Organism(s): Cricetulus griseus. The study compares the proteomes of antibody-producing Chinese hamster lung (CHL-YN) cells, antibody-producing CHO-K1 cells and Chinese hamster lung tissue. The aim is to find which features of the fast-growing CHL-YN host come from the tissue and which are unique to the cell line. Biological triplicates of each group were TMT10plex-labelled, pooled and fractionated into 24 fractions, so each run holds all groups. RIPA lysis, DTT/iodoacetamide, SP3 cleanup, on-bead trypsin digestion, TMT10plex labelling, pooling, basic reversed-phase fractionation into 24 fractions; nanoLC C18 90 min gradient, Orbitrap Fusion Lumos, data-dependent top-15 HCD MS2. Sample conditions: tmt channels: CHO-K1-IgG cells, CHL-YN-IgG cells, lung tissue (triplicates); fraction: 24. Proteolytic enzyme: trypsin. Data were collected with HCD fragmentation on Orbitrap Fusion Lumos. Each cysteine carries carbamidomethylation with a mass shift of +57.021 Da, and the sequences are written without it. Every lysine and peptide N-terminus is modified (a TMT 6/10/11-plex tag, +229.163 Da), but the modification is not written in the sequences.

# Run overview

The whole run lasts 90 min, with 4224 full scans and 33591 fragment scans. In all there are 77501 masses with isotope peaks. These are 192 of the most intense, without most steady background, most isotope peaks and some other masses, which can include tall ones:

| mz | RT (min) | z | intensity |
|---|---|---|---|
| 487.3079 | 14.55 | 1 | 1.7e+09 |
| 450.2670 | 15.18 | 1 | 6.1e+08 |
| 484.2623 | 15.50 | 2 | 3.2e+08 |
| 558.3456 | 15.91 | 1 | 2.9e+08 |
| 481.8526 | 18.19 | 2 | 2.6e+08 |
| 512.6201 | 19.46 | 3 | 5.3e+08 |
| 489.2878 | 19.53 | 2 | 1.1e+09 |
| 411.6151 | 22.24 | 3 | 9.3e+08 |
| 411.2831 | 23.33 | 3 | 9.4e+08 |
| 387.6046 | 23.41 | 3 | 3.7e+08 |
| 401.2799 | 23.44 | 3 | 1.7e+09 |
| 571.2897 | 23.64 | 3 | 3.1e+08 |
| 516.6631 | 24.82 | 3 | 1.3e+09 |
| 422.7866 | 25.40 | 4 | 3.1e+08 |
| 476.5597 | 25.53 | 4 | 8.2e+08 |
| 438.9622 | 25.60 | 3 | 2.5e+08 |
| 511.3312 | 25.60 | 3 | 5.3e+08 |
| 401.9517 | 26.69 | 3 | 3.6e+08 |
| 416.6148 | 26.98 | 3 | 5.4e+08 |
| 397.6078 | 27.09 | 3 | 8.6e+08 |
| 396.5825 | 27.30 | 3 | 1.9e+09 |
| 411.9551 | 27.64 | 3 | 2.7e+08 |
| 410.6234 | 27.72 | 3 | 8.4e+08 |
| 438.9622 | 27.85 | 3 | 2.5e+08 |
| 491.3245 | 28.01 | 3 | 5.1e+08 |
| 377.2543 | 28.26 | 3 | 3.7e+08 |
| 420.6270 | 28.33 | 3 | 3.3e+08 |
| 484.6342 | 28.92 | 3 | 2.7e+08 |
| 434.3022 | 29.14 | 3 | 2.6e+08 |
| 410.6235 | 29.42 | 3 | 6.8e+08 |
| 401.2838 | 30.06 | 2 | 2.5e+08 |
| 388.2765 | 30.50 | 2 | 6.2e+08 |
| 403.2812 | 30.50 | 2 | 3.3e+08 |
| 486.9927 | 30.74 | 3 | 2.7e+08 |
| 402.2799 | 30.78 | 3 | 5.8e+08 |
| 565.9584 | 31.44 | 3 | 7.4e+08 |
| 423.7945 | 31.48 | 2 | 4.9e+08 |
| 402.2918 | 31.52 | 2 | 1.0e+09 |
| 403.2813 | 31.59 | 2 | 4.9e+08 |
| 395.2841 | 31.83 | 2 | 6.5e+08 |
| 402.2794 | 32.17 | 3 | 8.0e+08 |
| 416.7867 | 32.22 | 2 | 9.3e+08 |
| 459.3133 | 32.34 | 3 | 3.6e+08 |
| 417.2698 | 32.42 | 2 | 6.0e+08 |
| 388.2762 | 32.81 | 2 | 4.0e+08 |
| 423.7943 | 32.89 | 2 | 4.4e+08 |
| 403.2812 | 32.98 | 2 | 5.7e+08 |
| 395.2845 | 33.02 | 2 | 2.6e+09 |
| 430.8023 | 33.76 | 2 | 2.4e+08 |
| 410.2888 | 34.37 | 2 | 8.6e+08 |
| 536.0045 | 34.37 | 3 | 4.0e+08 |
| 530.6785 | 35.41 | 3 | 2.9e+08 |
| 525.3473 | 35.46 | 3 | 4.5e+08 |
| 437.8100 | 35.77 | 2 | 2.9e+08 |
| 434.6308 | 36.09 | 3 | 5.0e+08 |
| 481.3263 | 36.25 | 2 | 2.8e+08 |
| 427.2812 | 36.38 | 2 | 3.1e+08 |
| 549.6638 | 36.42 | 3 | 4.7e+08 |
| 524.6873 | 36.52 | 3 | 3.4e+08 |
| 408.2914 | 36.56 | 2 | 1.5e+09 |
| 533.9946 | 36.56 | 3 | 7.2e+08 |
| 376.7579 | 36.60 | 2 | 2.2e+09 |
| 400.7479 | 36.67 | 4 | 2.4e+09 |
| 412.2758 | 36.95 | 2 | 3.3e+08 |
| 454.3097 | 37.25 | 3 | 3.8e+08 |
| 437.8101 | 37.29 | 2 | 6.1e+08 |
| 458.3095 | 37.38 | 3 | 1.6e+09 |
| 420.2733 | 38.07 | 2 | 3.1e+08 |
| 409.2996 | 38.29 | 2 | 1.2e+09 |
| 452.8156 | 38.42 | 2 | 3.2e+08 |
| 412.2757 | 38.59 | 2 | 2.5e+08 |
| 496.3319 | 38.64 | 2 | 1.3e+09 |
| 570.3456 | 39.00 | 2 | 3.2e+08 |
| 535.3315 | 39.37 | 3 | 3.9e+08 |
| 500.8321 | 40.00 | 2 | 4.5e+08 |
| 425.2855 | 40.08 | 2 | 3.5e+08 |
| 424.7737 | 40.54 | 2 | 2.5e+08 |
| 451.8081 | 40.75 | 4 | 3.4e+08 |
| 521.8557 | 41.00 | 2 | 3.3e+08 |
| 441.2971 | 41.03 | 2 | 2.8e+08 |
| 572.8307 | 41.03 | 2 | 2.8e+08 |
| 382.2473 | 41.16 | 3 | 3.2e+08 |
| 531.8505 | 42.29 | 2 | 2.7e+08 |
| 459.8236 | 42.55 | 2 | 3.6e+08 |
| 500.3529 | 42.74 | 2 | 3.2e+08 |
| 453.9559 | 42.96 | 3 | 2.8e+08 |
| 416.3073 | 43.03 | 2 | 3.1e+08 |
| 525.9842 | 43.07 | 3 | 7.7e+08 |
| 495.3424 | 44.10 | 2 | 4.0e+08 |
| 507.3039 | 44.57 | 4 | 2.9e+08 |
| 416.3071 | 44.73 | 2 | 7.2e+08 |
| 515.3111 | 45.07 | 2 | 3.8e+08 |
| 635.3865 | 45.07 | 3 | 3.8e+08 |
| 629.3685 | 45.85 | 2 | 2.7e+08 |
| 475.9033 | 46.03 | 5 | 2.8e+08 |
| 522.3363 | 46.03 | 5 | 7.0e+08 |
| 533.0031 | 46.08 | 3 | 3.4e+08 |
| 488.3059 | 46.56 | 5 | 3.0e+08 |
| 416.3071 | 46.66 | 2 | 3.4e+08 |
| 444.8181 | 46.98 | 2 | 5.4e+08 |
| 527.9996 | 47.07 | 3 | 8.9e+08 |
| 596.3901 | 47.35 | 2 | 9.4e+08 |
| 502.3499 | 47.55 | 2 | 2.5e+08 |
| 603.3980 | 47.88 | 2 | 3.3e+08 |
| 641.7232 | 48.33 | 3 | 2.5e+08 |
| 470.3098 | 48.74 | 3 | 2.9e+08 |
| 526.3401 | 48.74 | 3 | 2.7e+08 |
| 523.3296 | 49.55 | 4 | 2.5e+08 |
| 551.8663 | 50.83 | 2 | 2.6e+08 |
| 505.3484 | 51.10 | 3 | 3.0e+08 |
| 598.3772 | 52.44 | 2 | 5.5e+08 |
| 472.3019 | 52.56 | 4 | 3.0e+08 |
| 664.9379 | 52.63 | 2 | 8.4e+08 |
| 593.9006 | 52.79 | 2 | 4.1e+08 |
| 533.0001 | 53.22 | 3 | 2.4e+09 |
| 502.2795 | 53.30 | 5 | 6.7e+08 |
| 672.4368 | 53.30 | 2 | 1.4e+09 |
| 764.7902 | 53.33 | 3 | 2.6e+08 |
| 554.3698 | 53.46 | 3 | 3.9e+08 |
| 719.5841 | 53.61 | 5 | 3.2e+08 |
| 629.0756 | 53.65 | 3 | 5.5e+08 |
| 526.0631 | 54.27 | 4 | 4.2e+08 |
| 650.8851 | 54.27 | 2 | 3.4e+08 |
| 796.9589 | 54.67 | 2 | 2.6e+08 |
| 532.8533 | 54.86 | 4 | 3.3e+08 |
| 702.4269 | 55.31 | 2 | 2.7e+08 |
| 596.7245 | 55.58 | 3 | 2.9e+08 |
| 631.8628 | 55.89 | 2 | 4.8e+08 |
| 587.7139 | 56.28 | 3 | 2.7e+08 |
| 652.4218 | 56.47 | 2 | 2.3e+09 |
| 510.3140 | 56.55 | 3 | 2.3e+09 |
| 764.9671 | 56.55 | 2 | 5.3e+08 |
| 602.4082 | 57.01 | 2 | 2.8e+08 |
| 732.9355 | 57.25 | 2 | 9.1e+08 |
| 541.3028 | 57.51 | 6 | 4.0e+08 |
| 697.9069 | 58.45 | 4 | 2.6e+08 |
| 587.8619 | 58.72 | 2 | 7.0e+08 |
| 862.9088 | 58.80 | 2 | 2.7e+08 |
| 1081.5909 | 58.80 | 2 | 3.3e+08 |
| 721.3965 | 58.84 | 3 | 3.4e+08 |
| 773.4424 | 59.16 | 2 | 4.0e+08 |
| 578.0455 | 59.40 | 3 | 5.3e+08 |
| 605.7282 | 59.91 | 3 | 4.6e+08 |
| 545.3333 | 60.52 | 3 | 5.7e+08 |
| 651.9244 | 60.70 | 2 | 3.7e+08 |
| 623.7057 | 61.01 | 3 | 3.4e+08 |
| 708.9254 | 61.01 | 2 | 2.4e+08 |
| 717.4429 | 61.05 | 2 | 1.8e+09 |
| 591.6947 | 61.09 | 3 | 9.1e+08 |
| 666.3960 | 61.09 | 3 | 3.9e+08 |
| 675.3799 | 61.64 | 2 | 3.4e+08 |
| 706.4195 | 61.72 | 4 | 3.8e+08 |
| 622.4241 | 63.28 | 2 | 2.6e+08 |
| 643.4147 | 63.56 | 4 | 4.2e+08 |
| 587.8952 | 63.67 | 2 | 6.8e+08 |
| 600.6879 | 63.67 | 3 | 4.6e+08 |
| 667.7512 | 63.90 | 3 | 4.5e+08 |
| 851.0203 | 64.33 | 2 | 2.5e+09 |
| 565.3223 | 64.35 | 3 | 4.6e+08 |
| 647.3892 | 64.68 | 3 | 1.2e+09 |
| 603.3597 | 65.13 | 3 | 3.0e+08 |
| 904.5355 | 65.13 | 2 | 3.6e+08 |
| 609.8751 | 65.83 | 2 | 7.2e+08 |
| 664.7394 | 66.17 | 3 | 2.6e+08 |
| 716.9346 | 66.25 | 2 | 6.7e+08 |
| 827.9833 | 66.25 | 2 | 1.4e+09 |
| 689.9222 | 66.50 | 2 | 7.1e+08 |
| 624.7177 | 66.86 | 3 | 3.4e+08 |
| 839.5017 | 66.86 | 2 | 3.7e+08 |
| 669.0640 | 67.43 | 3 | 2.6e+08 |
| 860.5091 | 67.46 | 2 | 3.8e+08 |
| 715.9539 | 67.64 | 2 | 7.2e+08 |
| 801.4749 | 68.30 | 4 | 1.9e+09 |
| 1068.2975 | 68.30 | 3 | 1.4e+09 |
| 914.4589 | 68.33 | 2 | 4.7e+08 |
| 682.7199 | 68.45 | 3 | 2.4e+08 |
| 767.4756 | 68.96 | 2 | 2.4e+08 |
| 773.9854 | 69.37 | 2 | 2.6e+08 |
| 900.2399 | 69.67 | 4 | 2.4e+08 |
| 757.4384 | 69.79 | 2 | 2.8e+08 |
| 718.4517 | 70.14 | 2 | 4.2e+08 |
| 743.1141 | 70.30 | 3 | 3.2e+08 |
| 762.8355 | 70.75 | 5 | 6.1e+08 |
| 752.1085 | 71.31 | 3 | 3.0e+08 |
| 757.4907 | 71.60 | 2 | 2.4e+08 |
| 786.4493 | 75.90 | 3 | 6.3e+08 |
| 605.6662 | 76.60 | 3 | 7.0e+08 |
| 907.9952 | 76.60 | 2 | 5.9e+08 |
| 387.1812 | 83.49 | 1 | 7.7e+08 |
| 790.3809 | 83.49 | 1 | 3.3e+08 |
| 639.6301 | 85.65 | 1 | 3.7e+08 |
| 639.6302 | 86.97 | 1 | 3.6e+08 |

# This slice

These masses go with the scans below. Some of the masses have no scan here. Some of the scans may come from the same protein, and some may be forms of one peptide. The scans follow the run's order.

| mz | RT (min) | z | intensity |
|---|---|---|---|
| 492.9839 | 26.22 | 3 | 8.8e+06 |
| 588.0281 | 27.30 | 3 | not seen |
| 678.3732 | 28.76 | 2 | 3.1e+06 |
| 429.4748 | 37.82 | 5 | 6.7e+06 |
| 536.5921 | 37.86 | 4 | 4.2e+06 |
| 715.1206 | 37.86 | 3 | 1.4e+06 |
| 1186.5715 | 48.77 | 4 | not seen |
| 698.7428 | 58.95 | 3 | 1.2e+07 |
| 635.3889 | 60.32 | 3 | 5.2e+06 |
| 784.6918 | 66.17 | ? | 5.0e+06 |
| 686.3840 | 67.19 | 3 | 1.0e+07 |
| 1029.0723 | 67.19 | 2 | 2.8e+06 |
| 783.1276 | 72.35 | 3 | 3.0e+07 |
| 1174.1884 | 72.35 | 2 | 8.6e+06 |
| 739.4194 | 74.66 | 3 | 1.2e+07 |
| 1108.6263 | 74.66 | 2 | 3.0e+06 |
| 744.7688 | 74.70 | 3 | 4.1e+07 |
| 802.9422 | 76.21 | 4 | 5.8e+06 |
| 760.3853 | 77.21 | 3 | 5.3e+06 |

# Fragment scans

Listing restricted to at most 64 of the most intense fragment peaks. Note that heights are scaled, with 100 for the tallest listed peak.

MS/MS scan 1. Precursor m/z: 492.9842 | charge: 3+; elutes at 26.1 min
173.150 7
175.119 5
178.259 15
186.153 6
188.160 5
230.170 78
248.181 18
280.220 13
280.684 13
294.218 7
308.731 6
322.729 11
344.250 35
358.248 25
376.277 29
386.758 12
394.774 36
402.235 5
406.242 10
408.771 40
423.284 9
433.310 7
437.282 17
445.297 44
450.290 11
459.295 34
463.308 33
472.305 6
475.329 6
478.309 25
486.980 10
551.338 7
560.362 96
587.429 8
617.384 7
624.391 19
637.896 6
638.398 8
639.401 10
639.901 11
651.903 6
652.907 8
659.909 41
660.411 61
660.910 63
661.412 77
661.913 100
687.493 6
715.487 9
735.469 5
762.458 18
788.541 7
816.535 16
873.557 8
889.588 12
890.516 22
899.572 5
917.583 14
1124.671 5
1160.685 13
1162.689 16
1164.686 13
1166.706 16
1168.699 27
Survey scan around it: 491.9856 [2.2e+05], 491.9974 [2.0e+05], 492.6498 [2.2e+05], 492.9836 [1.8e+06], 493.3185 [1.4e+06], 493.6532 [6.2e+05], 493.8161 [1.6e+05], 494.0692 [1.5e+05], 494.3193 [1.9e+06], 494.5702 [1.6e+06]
Annotation:
y1 +K: 376.277
y2 +S: 463.308
y3 +P: 560.362
y3++: 280.684
y4 +T: 661.412
y5 +T: 762.458
y7 +GA: 890.516
b1 +K: 587.429
b1++: 294.218
b2++ +G: 322.729
b3 +A: 715.487
b3++: 358.248
b4 +T: 816.535
b4++: 408.771
b5 +T: 917.583
b5++: 459.295
b7++ +PS: 551.338
y2-H2O: 445.297
b5-H2O: 899.572
b5-H2O++: 450.290
a3: 687.493
a4: 788.541
a5: 889.588
precursor-H2O+++: 486.980
intact tag: 230.170
ID: KGATTPSK, very strong, 99%
From: DNA segment, Chr 8, ERATO Doi 738, expressed (C3H19orf53, G3HCZ6)

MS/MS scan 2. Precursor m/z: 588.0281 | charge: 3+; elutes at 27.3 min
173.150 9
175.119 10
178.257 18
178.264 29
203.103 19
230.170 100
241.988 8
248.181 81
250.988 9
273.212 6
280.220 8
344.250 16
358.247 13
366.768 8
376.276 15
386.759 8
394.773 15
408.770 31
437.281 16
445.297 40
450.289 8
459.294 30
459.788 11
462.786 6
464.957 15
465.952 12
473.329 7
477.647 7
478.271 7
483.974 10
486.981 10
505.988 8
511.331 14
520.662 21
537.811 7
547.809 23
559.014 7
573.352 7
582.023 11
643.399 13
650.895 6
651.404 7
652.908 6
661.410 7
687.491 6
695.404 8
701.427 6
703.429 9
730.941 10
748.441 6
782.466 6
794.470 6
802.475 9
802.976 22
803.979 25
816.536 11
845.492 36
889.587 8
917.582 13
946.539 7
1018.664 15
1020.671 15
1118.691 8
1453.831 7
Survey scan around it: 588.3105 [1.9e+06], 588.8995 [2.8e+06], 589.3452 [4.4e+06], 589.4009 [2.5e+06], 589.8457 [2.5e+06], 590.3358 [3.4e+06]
Relative to scan 1, this peptide measures about 285.13 Da heavier. Recurring here: that scan's b3++, b4, b4++, b5 and b5++. Moved by the same mass: that scan's y1 to 661.410 (y4 here), y2 to 748.441 (y5 here), y3 to 845.492 (y6 here), y4 to 946.539 (y7 here).
Annotation:
y2 +PS: 203.103
y4 +KT: 661.410
y5 +S: 748.441
y6 +P: 845.492
y7 +T: 946.539
b3++ +KGA: 358.247
b4 +T: 816.536
b4++: 408.770
b5 +T: 917.582
b5++: 459.294
y4-H2O: 643.399
b5-H2O++: 450.289
a3: 687.491
a5: 889.587
precursor-H2O+++: 582.023
intact tag: 230.170
ID: KGATTPSKTPS, very strong, 99%
From: DNA segment, Chr 8, ERATO Doi 738, expressed (C3H19orf53, G3HCZ6)

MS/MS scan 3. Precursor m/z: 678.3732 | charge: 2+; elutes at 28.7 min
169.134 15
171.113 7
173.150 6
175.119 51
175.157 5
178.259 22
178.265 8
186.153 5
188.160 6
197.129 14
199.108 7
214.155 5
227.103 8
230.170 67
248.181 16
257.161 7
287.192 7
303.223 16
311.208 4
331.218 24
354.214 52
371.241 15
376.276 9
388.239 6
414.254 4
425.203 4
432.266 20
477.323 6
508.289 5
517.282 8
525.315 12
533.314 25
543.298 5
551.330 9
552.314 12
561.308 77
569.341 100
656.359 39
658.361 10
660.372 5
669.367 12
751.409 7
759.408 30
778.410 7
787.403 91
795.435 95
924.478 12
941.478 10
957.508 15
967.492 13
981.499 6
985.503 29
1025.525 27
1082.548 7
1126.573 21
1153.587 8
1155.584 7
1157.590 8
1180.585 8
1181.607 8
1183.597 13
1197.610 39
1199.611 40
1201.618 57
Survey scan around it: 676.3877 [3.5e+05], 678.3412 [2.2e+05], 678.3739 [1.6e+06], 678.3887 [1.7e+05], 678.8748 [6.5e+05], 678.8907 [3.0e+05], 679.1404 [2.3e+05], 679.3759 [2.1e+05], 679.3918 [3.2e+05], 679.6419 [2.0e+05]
Annotation:
y1 +R: 175.119
y3 +PV: 371.241
y5 +PT: 569.341
y7 +PE: 795.435
y8 +E: 924.478
y9 +T: 1025.525
b1 +T: 331.218
b2 +T: 432.266
b3 +E: 561.308
b4 +P: 658.361
b5 +E: 787.403
b7 +PT: 985.503
b8 +P: 1082.548
y2-NH3: 257.161
y3-NH3: 354.214
y5-H2O: 551.330
y5-NH3: 552.314
y7-NH3: 778.410
b2-H2O: 414.254
b3-H2O: 543.298
b7-H2O: 967.492
a1: 303.223
a3: 533.314
a5: 759.408
a7: 957.508
precursor-H2O++: 669.367
int(PV-CO): 169.134
int(PT-CO): 171.113
int(PV): 197.129
int(PT): 199.108
int(EP): 227.103
int(PEPT): 425.203
intact tag: 230.170
ID: TTEPEPTPVR, very strong, 99%
From: Interferon gamma receptor 1 (Ifngr1, G3GW63)

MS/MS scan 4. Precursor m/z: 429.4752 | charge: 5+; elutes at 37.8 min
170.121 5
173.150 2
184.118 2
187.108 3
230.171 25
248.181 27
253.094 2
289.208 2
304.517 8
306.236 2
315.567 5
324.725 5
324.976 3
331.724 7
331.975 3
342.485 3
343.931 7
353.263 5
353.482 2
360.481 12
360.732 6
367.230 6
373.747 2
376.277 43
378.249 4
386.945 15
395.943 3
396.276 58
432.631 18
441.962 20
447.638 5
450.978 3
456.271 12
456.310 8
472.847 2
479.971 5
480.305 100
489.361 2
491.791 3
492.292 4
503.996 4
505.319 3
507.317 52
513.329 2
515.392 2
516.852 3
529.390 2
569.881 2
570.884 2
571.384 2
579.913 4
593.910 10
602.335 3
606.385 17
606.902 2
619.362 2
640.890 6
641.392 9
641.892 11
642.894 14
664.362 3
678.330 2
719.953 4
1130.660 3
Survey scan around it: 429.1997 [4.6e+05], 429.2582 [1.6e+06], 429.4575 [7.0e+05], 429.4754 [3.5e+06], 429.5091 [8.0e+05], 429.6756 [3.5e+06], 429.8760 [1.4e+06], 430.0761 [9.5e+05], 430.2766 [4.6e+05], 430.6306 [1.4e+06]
Annotation:
y1 +K: 376.277
y2 +M: 507.317
y3 +V: 606.385
b2++ +KK: 472.847
b2+++: 315.567
b3++ +I: 529.390
b3+++: 353.263
b4++ +E: 593.910
b4+++: 396.276
b5+++ +H: 441.962
b6++ +D: 719.953
b6+++: 480.305
b7+++ +V: 513.329
int(HD): 253.094
intact tag: 230.171
ID: KKIEHDVVMK, very strong, 99%
From: DNA segment, Chr 8, ERATO Doi 738, expressed (C3H19orf53, G3HCZ6)

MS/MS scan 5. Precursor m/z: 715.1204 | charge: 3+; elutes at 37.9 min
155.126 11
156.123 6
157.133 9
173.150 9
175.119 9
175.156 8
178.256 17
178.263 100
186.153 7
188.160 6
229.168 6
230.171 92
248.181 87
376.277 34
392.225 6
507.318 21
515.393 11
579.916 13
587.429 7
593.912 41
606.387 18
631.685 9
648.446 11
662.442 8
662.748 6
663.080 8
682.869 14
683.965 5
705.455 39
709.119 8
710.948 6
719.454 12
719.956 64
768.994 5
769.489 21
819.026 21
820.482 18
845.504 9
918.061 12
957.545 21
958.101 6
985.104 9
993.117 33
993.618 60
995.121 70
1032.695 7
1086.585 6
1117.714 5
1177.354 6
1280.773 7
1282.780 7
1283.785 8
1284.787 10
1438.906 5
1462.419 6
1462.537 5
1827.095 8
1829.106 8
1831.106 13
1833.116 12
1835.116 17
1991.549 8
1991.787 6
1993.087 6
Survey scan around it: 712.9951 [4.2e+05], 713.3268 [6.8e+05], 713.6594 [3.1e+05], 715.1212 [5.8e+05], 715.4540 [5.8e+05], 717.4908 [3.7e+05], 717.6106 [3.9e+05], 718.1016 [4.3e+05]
The same neutral mass as scan 4, at another charge and at about the same time. Recurring here: that scan's b4++, b6++, y1, y2 and y3.
Annotation:
y1 +K: 376.277
y2 +M: 507.318
y3 +V: 606.387
y4 +V: 705.455
y5 +D: 820.482
y6 +H: 957.545
y7 +E: 1086.585
b1 +K: 587.429
b4++ +KIE: 593.912
b5++ +H: 662.442
b6 +D: 1438.906
b6++: 719.956
b7++ +V: 769.489
b8++ +V: 819.026
b6-H2O++: 710.948
precursor-H2O+++: 709.119
intact tag: 230.171
ID: KKIEHDVVMK, very strong, 99%
From: DNA segment, Chr 8, ERATO Doi 738, expressed (C3H19orf53, G3HCZ6)

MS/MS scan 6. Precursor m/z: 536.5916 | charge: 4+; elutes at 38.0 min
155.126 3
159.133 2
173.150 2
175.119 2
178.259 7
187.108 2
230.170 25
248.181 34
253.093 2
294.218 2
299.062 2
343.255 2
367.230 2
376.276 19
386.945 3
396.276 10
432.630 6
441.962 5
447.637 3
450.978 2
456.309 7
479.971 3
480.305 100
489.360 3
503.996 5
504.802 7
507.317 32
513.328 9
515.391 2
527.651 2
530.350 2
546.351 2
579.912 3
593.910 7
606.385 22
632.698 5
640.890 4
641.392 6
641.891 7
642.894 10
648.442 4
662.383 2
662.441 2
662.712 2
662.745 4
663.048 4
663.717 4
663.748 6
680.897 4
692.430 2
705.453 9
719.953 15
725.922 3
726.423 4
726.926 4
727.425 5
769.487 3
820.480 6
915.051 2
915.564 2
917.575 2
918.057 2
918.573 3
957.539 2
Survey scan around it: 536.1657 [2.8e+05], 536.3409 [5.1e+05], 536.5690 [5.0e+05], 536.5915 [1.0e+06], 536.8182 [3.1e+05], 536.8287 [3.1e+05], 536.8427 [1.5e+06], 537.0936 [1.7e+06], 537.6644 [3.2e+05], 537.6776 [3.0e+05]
The same neutral mass as scan 5, at another charge and at about the same time. Shared peaks include scan 5's b6++, b7++, y1, y2, y3, y4, y5 and y6.
Annotation:
y1 +K: 376.276
y2 +M: 507.317
y3 +V: 606.385
y4 +V: 705.453
y5 +D: 820.480
y6 +H: 957.539
b1++ +K: 294.218
b4++ +KIE: 593.910
b4+++: 396.276
b5++ +H: 662.441
b5+++: 441.962
b6++ +D: 719.953
b6+++: 480.305
b7++ +V: 769.487
b7+++: 513.328
b8+++ +V: 546.351
int(HD): 253.093
intact tag: 230.170
ID: KKIEHDVVMK, very strong, 99%
From: DNA segment, Chr 8, ERATO Doi 738, expressed (C3H19orf53, G3HCZ6)

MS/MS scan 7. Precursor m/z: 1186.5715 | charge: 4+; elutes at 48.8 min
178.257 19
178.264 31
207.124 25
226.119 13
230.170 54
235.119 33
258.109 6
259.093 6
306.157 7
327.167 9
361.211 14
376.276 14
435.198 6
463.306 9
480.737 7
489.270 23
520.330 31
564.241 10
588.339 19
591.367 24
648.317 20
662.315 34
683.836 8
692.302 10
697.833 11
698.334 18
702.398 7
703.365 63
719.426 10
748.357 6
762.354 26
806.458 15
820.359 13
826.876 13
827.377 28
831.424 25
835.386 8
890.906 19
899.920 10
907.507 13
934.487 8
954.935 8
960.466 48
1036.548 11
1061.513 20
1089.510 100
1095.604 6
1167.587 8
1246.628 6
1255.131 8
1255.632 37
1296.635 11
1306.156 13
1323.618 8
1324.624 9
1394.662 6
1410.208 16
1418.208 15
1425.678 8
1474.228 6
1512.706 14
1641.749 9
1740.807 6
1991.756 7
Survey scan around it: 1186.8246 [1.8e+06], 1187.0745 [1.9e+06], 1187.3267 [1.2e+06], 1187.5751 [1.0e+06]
Annotation:
y1 +K: 376.276
y2 +S: 463.306
y3 +G: 520.330
y4 +A: 591.367
y5 +Q: 719.426
y6 +S: 806.458
y7 +T: 907.507
y8 +E: 1036.548
y9 +M: 1167.587
y10 +E: 1296.635
y11 +E: 1425.678
y12 +S: 1512.706
y13 +E: 1641.749
y14 +V: 1740.807
y19++: 1255.131
y22++ +PQT: 1418.208
b1 +M: 361.211
b2 +Q: 489.270
b3 +V: 588.339
b4 +D: 703.365
b5 +Q: 831.424
b6 +E: 960.466
b7 +E: 1089.510
b9 +PH: 1323.618
b9++: 662.315
b10 +A: 1394.662
b10++: 697.833
b11++ +E: 762.354
b12++ +E: 826.876
b13++ +Q: 890.906
b14++ +Q: 954.935
y5-NH3: 702.398
y19-NH3++: 1246.628
a7: 1061.513
int(PH-CO): 207.124
int(QP): 226.119
int(PH): 235.119
int(QE): 258.109
int(EE): 259.093
int(PHA): 306.157
int(PQT): 327.167
int(EPHA): 435.198
int(PHAEE): 564.241
int(PHAEEQ): 692.302
intact tag: 230.170
b10++ isotope: 698.334
b9 isotope: 1324.624
ID: MQVDQEEPHAEEQQPQTPAENKVESEEMETSQAGSK, very strong, 99%
From: Heat shock 70 kDa protein 4 (Hspa4, A0A9J7JVZ4)

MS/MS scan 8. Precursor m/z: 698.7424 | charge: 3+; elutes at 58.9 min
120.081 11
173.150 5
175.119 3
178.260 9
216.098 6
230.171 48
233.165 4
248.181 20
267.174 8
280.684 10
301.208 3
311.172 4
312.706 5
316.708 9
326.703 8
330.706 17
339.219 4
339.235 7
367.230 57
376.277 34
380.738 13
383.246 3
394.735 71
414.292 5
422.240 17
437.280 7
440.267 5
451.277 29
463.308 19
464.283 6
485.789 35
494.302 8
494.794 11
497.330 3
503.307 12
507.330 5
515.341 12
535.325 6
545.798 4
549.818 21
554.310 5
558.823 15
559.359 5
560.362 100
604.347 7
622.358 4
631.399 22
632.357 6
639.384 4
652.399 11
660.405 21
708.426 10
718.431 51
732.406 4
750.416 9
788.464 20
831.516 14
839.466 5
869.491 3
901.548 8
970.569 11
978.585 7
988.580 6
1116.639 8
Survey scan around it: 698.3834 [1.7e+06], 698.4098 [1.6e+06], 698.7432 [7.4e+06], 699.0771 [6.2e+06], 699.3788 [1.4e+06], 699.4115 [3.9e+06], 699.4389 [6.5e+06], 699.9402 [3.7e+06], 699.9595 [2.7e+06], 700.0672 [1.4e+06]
Annotation:
y1 +K: 376.277
y2 +S: 463.308
y3 +P: 560.362
y3++: 280.684
y4 +A: 631.399
y5 +S: 718.431
y6 +I: 831.516
y7 +F: 978.585
b1 +H: 367.230
b2 +P: 464.283
b4 +PV: 660.405
b4++: 330.706
b5 +Q: 788.464
b5++: 394.735
b6 +L: 901.548
b6++: 451.277
b7 +S: 988.580
b7++: 494.794
b8 +Q: 1116.639
b8++: 558.823
b9++ +F: 632.357
b7-H2O: 970.569
b7-H2O++: 485.789
b8-H2O++: 549.818
a1: 339.235
int(SQ): 216.098
int(PPVQ): 422.240
int(PPVQL): 535.325
int(PPVQLS): 622.358
Imm-F: 120.081
intact tag: 230.171
ID: HPPVQLSQFISAPSK, very strong, 99%
From: procollagen galactosyltransferase (I79_005133, G3H4D2)
Probably co-isolated: AITHLNNNFMFGQK, charge 3, m/z 698.38; its peaks: b2 414.292, b3 515.341, b4 652.399, y4 708.426, y5 839.466

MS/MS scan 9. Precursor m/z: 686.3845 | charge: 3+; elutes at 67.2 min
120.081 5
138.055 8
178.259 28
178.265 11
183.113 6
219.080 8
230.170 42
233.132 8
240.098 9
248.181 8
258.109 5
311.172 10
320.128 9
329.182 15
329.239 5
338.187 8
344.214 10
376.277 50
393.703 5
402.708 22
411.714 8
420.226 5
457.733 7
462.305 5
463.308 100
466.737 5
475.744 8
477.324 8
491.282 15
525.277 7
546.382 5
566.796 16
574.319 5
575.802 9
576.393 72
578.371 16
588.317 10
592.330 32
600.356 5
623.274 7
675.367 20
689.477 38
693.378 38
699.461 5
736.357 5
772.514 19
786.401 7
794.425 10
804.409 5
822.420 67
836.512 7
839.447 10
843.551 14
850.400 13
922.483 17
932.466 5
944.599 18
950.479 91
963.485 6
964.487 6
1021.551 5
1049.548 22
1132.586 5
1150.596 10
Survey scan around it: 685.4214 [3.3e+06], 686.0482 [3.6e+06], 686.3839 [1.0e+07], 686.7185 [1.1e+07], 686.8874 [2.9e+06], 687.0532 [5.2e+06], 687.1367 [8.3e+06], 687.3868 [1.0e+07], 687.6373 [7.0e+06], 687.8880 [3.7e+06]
Annotation:
y1 +K: 376.277
y2 +S: 463.308
y3 +L: 576.393
y4 +L: 689.477
y5 +M(+15.99): 836.512
b1 +N: 344.214
b2 +F: 491.282
b3 +T: 592.330
b4 +T: 693.378
b5 +E: 822.420
b6 +Q: 950.479
b7 +V: 1049.548
b8 +T: 1150.596
y5-CH4SO: 772.514
y6-CH4SO: 843.551
y7-CH4SO: 944.599
b3-H2O: 574.319
b4-H2O: 675.367
b5-H2O: 804.409
b6-H2O: 932.466
b8-H2O: 1132.586
a5: 794.425
a6: 922.483
a7: 1021.551
int(AM(+15.99)): 219.080
int(EQ-H2O): 240.098
int(EQ): 258.109
int(QVT-H2O): 311.172
int(TAM(+15.99)): 320.128
int(QVT): 329.182
Imm-F: 120.081
intact tag: 230.170
ID: NFTTEQVTAM(+15.99)LLSK, very strong, 99%
From: Heat shock 70 kDa protein 4 (Hspa4, A0A9J7JVZ4)

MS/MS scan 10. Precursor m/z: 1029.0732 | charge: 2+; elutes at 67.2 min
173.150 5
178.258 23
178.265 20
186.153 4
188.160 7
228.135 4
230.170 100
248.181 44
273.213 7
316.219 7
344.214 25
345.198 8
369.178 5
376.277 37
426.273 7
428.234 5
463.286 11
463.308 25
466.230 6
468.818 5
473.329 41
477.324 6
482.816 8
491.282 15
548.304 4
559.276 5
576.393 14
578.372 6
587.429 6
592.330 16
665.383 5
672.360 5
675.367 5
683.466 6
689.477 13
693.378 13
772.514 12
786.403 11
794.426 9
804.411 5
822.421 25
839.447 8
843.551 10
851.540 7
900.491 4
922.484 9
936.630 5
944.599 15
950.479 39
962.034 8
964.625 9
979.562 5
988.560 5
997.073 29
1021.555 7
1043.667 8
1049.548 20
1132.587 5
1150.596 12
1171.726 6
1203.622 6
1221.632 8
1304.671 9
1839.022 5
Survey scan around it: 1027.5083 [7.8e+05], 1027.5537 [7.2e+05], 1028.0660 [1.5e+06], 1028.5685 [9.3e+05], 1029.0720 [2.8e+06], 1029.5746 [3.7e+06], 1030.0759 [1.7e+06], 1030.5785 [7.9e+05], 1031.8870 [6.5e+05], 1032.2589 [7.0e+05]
Same neutral mass as scan 9, in a different charge state and at about the same time. Shared peaks include that scan's b5, b6, b7, b8, y1, y2, y3 and y4.
Annotation:
y1 +K: 376.277
y2 +S: 463.308
y3 +L: 576.393
y4 +L: 689.477
b1 +N: 344.214
b2 +F: 491.282
b3 +T: 592.330
b4 +T: 693.378
b5 +E: 822.421
b6 +Q: 950.479
b7 +V: 1049.548
b8 +T: 1150.596
b9 +A: 1221.632
y5-CH4SO: 772.514
y6-CH4SO: 843.551
y7-CH4SO: 944.599
y8-CH4SO: 1043.667
y9-CH4SO: 1171.726
b4-H2O: 675.367
b5-H2O: 804.411
b8-H2O: 1132.587
b9-H2O: 1203.622
b10-CH4SO: 1304.671
a1: 316.219
a2: 463.286
a4: 665.383
a5: 794.426
a6: 922.484
a7: 1021.555
precursor-CH4SO++: 997.073
intact tag: 230.170
ID: NFTTEQVTAM(+15.99)LLSK, very strong, 99%
From: Heat shock 70 kDa protein 4 (Hspa4, A0A9J7JVZ4)

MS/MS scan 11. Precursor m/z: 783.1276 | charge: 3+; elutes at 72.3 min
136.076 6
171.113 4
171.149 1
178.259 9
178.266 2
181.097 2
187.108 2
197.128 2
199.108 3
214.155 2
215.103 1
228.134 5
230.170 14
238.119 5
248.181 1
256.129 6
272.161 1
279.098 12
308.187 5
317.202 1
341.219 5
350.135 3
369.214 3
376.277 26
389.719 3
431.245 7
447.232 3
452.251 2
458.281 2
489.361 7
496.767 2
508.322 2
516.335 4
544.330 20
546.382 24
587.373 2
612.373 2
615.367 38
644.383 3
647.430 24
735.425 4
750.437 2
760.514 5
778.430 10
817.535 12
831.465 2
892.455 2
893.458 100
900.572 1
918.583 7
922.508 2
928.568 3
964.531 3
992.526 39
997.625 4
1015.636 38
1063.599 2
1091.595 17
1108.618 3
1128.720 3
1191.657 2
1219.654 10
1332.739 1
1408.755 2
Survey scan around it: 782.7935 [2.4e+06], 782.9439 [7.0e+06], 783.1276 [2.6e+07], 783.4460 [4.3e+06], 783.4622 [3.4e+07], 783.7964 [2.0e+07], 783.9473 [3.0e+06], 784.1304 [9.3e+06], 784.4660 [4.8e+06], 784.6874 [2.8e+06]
Annotation:
y1 +K: 376.277
y2 +I: 489.361
y3 +G: 546.382
y4 +T: 647.430
y5 +L: 760.514
y6 +G: 817.535
y7 +T: 918.583
y8 +P: 1015.636
y8++: 508.322
y9 +L: 1128.720
b1 +S: 317.202
b2 +N: 431.245
b3 +L: 544.330
b4 +A: 615.367
b5 +Y: 778.430
b6 +D: 893.458
b7 +V: 992.526
b8 +V: 1091.595
b9 +Q: 1219.654
b10 +L: 1332.739
y7-H2O: 900.572
y8-H2O: 997.625
a3: 516.335
a4: 587.373
a5: 750.437
a7: 964.531
a8: 1063.599
a9: 1191.657
int(GL): 171.113
int(PT-H2O): 181.097
int(DV-CO): 187.108
int(PT): 199.108
int(DV): 215.103
int(NL): 228.134
int(PTG-H2O): 238.119
int(PTG): 256.129
int(TGL): 272.161
int(YD): 279.098
int(VQL): 341.219
int(AYD): 350.135
int(LPTG): 369.214
Imm-Y: 136.076
intact tag: 230.170
ID: SNLAYDVVQLPTGLTGIK, weak, 50%; else SNIAYDVVQLPTGLTGIK, weak, 50%
From: Heat shock 70 kDa protein 4 (Hspa4, A0A9J7JVZ4)

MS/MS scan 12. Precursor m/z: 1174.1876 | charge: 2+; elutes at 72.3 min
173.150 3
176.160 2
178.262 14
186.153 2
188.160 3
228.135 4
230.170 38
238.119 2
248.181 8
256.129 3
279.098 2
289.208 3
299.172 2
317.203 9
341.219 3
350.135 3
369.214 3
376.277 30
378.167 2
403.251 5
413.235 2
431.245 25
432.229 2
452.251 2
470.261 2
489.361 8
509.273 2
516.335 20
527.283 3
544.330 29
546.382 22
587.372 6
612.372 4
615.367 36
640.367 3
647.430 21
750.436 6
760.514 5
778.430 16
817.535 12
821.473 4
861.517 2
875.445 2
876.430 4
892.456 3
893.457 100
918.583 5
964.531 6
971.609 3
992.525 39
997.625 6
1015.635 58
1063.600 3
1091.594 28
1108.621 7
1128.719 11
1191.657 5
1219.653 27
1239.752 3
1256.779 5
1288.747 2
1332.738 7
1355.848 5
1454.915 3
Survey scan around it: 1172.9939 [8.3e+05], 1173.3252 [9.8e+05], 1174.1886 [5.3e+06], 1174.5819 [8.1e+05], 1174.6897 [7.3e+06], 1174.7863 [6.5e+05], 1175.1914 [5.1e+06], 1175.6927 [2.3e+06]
Annotation:
y1 +K: 376.277
y2 +I: 489.361
y3 +G: 546.382
y4 +T: 647.430
y5 +L: 760.514
y6 +G: 817.535
y7 +T: 918.583
y8 +P: 1015.635
y9 +L: 1128.719
y10 +Q: 1256.779
y11 +V: 1355.848
y12 +V: 1454.915
b1 +S: 317.203
b2 +N: 431.245
b3 +L: 544.330
b4 +A: 615.367
b5 +Y: 778.430
b6 +D: 893.457
b7 +V: 992.525
b8 +V: 1091.594
b9 +Q: 1219.653
b10 +L: 1332.738
y8-H2O: 997.625
y10-NH3: 1239.752
b2-H2O: 413.235
b6-H2O: 875.445
b6-NH3: 876.430
a1: 289.208
a2: 403.251
a3: 516.335
a4: 587.372
a5: 750.436
a7: 964.531
a8: 1063.600
a9: 1191.657
int(NL): 228.135
int(PTG-H2O): 238.119
int(PTG): 256.129
int(YD): 279.098
int(NLA): 299.172
int(VQL): 341.219
int(AYD): 350.135
int(LPTG): 369.214
int(YDV): 378.167
int(PTGLT): 470.261
int(PTGLTG): 527.283
intact tag: 230.170
ID: SNLAYDVVQLPTGLTGIK, weak, 50%; else SNIAYDVVQLPTGLTGIK, weak, 50%
From: Heat shock 70 kDa protein 4 (Hspa4, A0A9J7JVZ4)

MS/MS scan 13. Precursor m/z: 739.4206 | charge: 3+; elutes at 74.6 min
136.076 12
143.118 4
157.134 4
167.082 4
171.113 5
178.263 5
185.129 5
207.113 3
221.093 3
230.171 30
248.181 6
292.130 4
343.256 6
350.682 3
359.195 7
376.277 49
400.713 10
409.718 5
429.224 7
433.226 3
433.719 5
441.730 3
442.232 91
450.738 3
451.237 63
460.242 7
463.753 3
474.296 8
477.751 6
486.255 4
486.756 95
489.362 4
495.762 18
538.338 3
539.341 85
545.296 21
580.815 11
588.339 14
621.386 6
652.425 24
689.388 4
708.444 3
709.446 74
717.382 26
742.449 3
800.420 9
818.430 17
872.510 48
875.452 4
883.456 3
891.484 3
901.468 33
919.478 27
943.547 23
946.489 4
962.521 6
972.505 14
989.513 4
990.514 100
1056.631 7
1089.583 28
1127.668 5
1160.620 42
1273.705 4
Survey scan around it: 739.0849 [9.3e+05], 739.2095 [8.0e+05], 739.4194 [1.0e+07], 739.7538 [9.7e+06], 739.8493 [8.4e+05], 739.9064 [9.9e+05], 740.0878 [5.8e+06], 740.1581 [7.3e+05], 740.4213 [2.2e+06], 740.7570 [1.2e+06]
Annotation:
y1 +K: 376.277
y2 +Y: 539.341
y3 +I: 652.425
y4 +G: 709.446
y5 +Y: 872.510
y6 +A: 943.547
y7 +L: 1056.631
y8 +A: 1127.668
b1 +L: 343.256
b2 +M: 474.296
b3 +N: 588.339
b4 +E: 717.382
b5 +T: 818.430
b6 +T: 919.478
b7 +A: 990.514
b8 +V: 1089.583
b9 +A: 1160.620
b10 +L: 1273.705
b5-H2O: 800.420
b6-H2O: 901.468
b7-H2O: 972.505
a4: 689.388
a6: 891.484
a7: 962.521
int(AV-CO): 143.118
int(AL-CO): 157.134
int(AV): 171.113
int(AL): 185.129
int(YG): 221.093
int(AYG): 292.130
Imm-Y: 136.076
intact tag: 230.171
ID: LMNETTAVALAYGIYK, very strong, 99%
From: Heat shock 70 kDa protein 4 (Hspa4, A0A9J7JVZ4)

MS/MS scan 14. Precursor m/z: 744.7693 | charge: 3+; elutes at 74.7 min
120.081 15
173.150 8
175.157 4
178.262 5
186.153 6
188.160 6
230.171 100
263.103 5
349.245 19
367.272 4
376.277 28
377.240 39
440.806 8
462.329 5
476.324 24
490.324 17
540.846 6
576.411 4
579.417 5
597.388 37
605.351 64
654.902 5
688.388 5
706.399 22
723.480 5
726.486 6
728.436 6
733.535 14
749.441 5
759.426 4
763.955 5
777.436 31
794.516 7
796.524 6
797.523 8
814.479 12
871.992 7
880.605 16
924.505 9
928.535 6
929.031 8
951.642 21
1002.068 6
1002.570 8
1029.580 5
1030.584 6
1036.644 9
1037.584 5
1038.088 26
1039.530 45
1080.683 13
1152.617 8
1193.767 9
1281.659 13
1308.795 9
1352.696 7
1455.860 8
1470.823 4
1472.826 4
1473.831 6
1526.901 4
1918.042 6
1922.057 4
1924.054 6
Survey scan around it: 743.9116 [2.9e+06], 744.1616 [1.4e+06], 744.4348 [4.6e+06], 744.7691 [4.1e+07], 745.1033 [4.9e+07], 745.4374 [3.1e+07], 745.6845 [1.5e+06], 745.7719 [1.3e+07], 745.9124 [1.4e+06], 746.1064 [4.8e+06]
Annotation:
y1 +K: 376.277
y2 +K: 733.535
y2++: 367.272
y3 +F: 880.605
y3++: 440.806
y4 +A: 951.642
y4++: 476.324
y5 +E: 1080.683
y5++: 540.846
y6 +L: 1193.767
y6++: 597.388
y7 +D: 1308.795
y7++: 654.902
y8 +F: 1455.860
y8++: 728.436
y9 +A: 1526.901
y9++: 763.955
y10++ +T: 814.479
y11++ +D: 871.992
y12++ +L: 928.535
b1 +F: 377.240
b2 +L: 490.324
b3 +D: 605.351
b4 +T: 706.399
b5 +A: 777.436
b6 +F: 924.505
b7 +D: 1039.530
b8 +L: 1152.617
b9 +E: 1281.659
b10 +A: 1352.696
b4-H2O: 688.388
b5-H2O: 759.426
a1: 349.245
a2: 462.329
a5: 749.441
int(FD): 263.103
Imm-F: 120.081
intact tag: 230.171
y12++ isotope: 929.031
ID: FLDTAFDLEAFKK, very strong, 99%
From: 2-oxoglutarate dehydrogenase complex component E1 (H671_1g1694, A0A061IPE2)

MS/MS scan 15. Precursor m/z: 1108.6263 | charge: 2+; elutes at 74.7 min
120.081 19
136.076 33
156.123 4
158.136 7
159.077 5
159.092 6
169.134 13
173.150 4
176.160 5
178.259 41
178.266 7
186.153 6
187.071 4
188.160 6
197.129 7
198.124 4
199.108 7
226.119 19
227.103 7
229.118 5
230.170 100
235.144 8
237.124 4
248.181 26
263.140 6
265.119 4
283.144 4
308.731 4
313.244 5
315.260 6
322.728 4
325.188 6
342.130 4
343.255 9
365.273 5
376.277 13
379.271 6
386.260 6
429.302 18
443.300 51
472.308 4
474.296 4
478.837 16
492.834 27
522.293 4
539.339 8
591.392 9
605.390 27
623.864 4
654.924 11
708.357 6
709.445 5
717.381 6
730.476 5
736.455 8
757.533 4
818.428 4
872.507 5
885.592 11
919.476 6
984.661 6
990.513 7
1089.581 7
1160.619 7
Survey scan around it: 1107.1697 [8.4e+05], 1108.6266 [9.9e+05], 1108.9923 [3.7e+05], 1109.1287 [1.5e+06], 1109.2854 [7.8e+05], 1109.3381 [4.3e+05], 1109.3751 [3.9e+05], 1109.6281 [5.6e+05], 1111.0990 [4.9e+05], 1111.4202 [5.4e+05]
Same neutral mass as scan 13, at another charge and at about the same time. Recurring here: that scan's b6, b7, b8, b9, y1, y2, y4 and y5.
Annotation:
y1 +K: 376.277
y2 +Y: 539.339
y4 +GI: 709.445
y5 +Y: 872.507
b1 +L: 343.255
b2 +M: 474.296
b4 +NE: 717.381
b5 +T: 818.428
b6 +T: 919.476
b7 +A: 990.513
b8 +V: 1089.581
b9 +A: 1160.619
a1: 315.260
Imm-Y: 136.076
intact tag: 230.170
ID: LMNETTAVALAYGIYK, very strong, 99%
From: Heat shock 70 kDa protein 4 (Hspa4, A0A9J7JVZ4)

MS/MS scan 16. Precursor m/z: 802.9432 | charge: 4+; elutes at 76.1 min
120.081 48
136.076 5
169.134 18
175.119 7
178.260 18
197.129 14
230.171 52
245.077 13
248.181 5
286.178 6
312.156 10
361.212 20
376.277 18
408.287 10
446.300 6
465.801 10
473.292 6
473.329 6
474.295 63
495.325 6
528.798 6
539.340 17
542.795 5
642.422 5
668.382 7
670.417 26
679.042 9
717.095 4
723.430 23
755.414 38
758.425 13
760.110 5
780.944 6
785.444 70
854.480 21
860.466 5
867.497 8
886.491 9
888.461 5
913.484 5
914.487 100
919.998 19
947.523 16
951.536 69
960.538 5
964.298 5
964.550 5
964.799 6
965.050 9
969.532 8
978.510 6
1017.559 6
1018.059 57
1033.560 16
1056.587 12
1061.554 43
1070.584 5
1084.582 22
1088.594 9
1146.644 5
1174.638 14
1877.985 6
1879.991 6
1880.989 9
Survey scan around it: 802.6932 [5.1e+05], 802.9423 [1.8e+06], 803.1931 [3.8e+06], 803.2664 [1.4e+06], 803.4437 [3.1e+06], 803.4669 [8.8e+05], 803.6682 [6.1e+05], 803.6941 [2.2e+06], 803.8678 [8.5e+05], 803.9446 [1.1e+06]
Annotation:
y1 +K: 376.277
y2 +Y: 539.340
y3 +E: 668.382
y4 +S: 755.414
y5 +V: 854.480
y6 +P: 951.536
y7 +H: 1088.594
y8++ +K: 723.430
y9++ +D: 780.944
y11++ +MF: 919.998
y12++ +V: 969.532
y13++ +P: 1018.059
y13+++: 679.042
b1 +M: 361.212
b2 +L: 474.295
b4 +PV: 670.417
b5 +D: 785.444
b6 +E: 914.487
b7 +F: 1061.554
b8 +L: 1174.638
y7-H2O: 1070.584
a2: 446.300
a4: 642.422
a6: 886.491
a7: 1033.560
a8: 1146.644
int(PV-CO): 169.134
int(PV): 197.129
int(DE): 245.077
int(PVD): 312.156
int(DK): 473.292
int(KH): 495.325
int(PVMFDK): 947.523
Imm-F: 120.081
Imm-Y: 136.076
intact tag: 230.171
ID: MLPVDEFLPVMFDKHPVSEYK, very strong, 99%
From: procollagen galactosyltransferase (I79_005133, G3H4D2)

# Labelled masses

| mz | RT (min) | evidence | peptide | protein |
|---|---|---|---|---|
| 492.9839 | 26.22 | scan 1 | KGATTPSK | C3H19orf53 |
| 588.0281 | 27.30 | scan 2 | KGATTPSKTPS | C3H19orf53 |
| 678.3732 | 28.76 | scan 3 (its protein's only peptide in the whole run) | TTEPEPTPVR | Ifngr1 (rests on one peptide) |
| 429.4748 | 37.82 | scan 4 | KKIEHDVVMK | C3H19orf53 |
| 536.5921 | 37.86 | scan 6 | KKIEHDVVMK | C3H19orf53 |
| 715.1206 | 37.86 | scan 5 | KKIEHDVVMK | C3H19orf53 |
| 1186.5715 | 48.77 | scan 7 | MQVDQEEPHAEEQQPQTPAENKVESEEMETSQAGSK | Hspa4 |
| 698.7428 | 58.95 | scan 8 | HPPVQLSQFISAPSK | procollagen galactosyltransferase (G3H4D2) |
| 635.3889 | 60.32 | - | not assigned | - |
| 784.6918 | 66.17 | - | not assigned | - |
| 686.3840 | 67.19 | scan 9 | NFTTEQVTAM(+15.99)LLSK | Hspa4 |
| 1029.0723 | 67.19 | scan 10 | NFTTEQVTAM(+15.99)LLSK | Hspa4 |
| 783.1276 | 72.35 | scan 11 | SNLAYDVVQLPTGLTGIK (I or L uncertain) | Hspa4 |
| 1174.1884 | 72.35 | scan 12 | SNLAYDVVQLPTGLTGIK (I or L uncertain) | Hspa4 |
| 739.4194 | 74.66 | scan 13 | LMNETTAVALAYGIYK | Hspa4 |
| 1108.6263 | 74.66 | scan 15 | LMNETTAVALAYGIYK | Hspa4 |
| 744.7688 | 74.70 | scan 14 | FLDTAFDLEAFKK | 2-oxoglutarate dehydrogenase complex component E1 (A0A061IPE2) |
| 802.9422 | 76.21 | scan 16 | MLPVDEFLPVMFDKHPVSEYK | procollagen galactosyltransferase (G3H4D2) |
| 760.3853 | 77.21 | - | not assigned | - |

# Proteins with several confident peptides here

- Scans 1, 2, 4, 5 and 6: 3 peptides of DNA segment, Chr 8, ERATO Doi 738, expressed (C3H19orf53, G3HCZ6). These scans cover residues 57-66 and 85-95 of its 95 residues.
- Scans 7, 9, 10, 11, 12, 13 and 15: 4 peptides of Heat shock 70 kDa protein 4 (Hspa4, A0A9J7JVZ4). These scans cover residues 85-102, 111-124, 170-185 and 522-557 of its 840 residues.
- Scans 8 and 16: 2 peptides of procollagen galactosyltransferase (I79_005133, G3H4D2). These scans cover residues 658-672 and 844-864 of its 948 residues.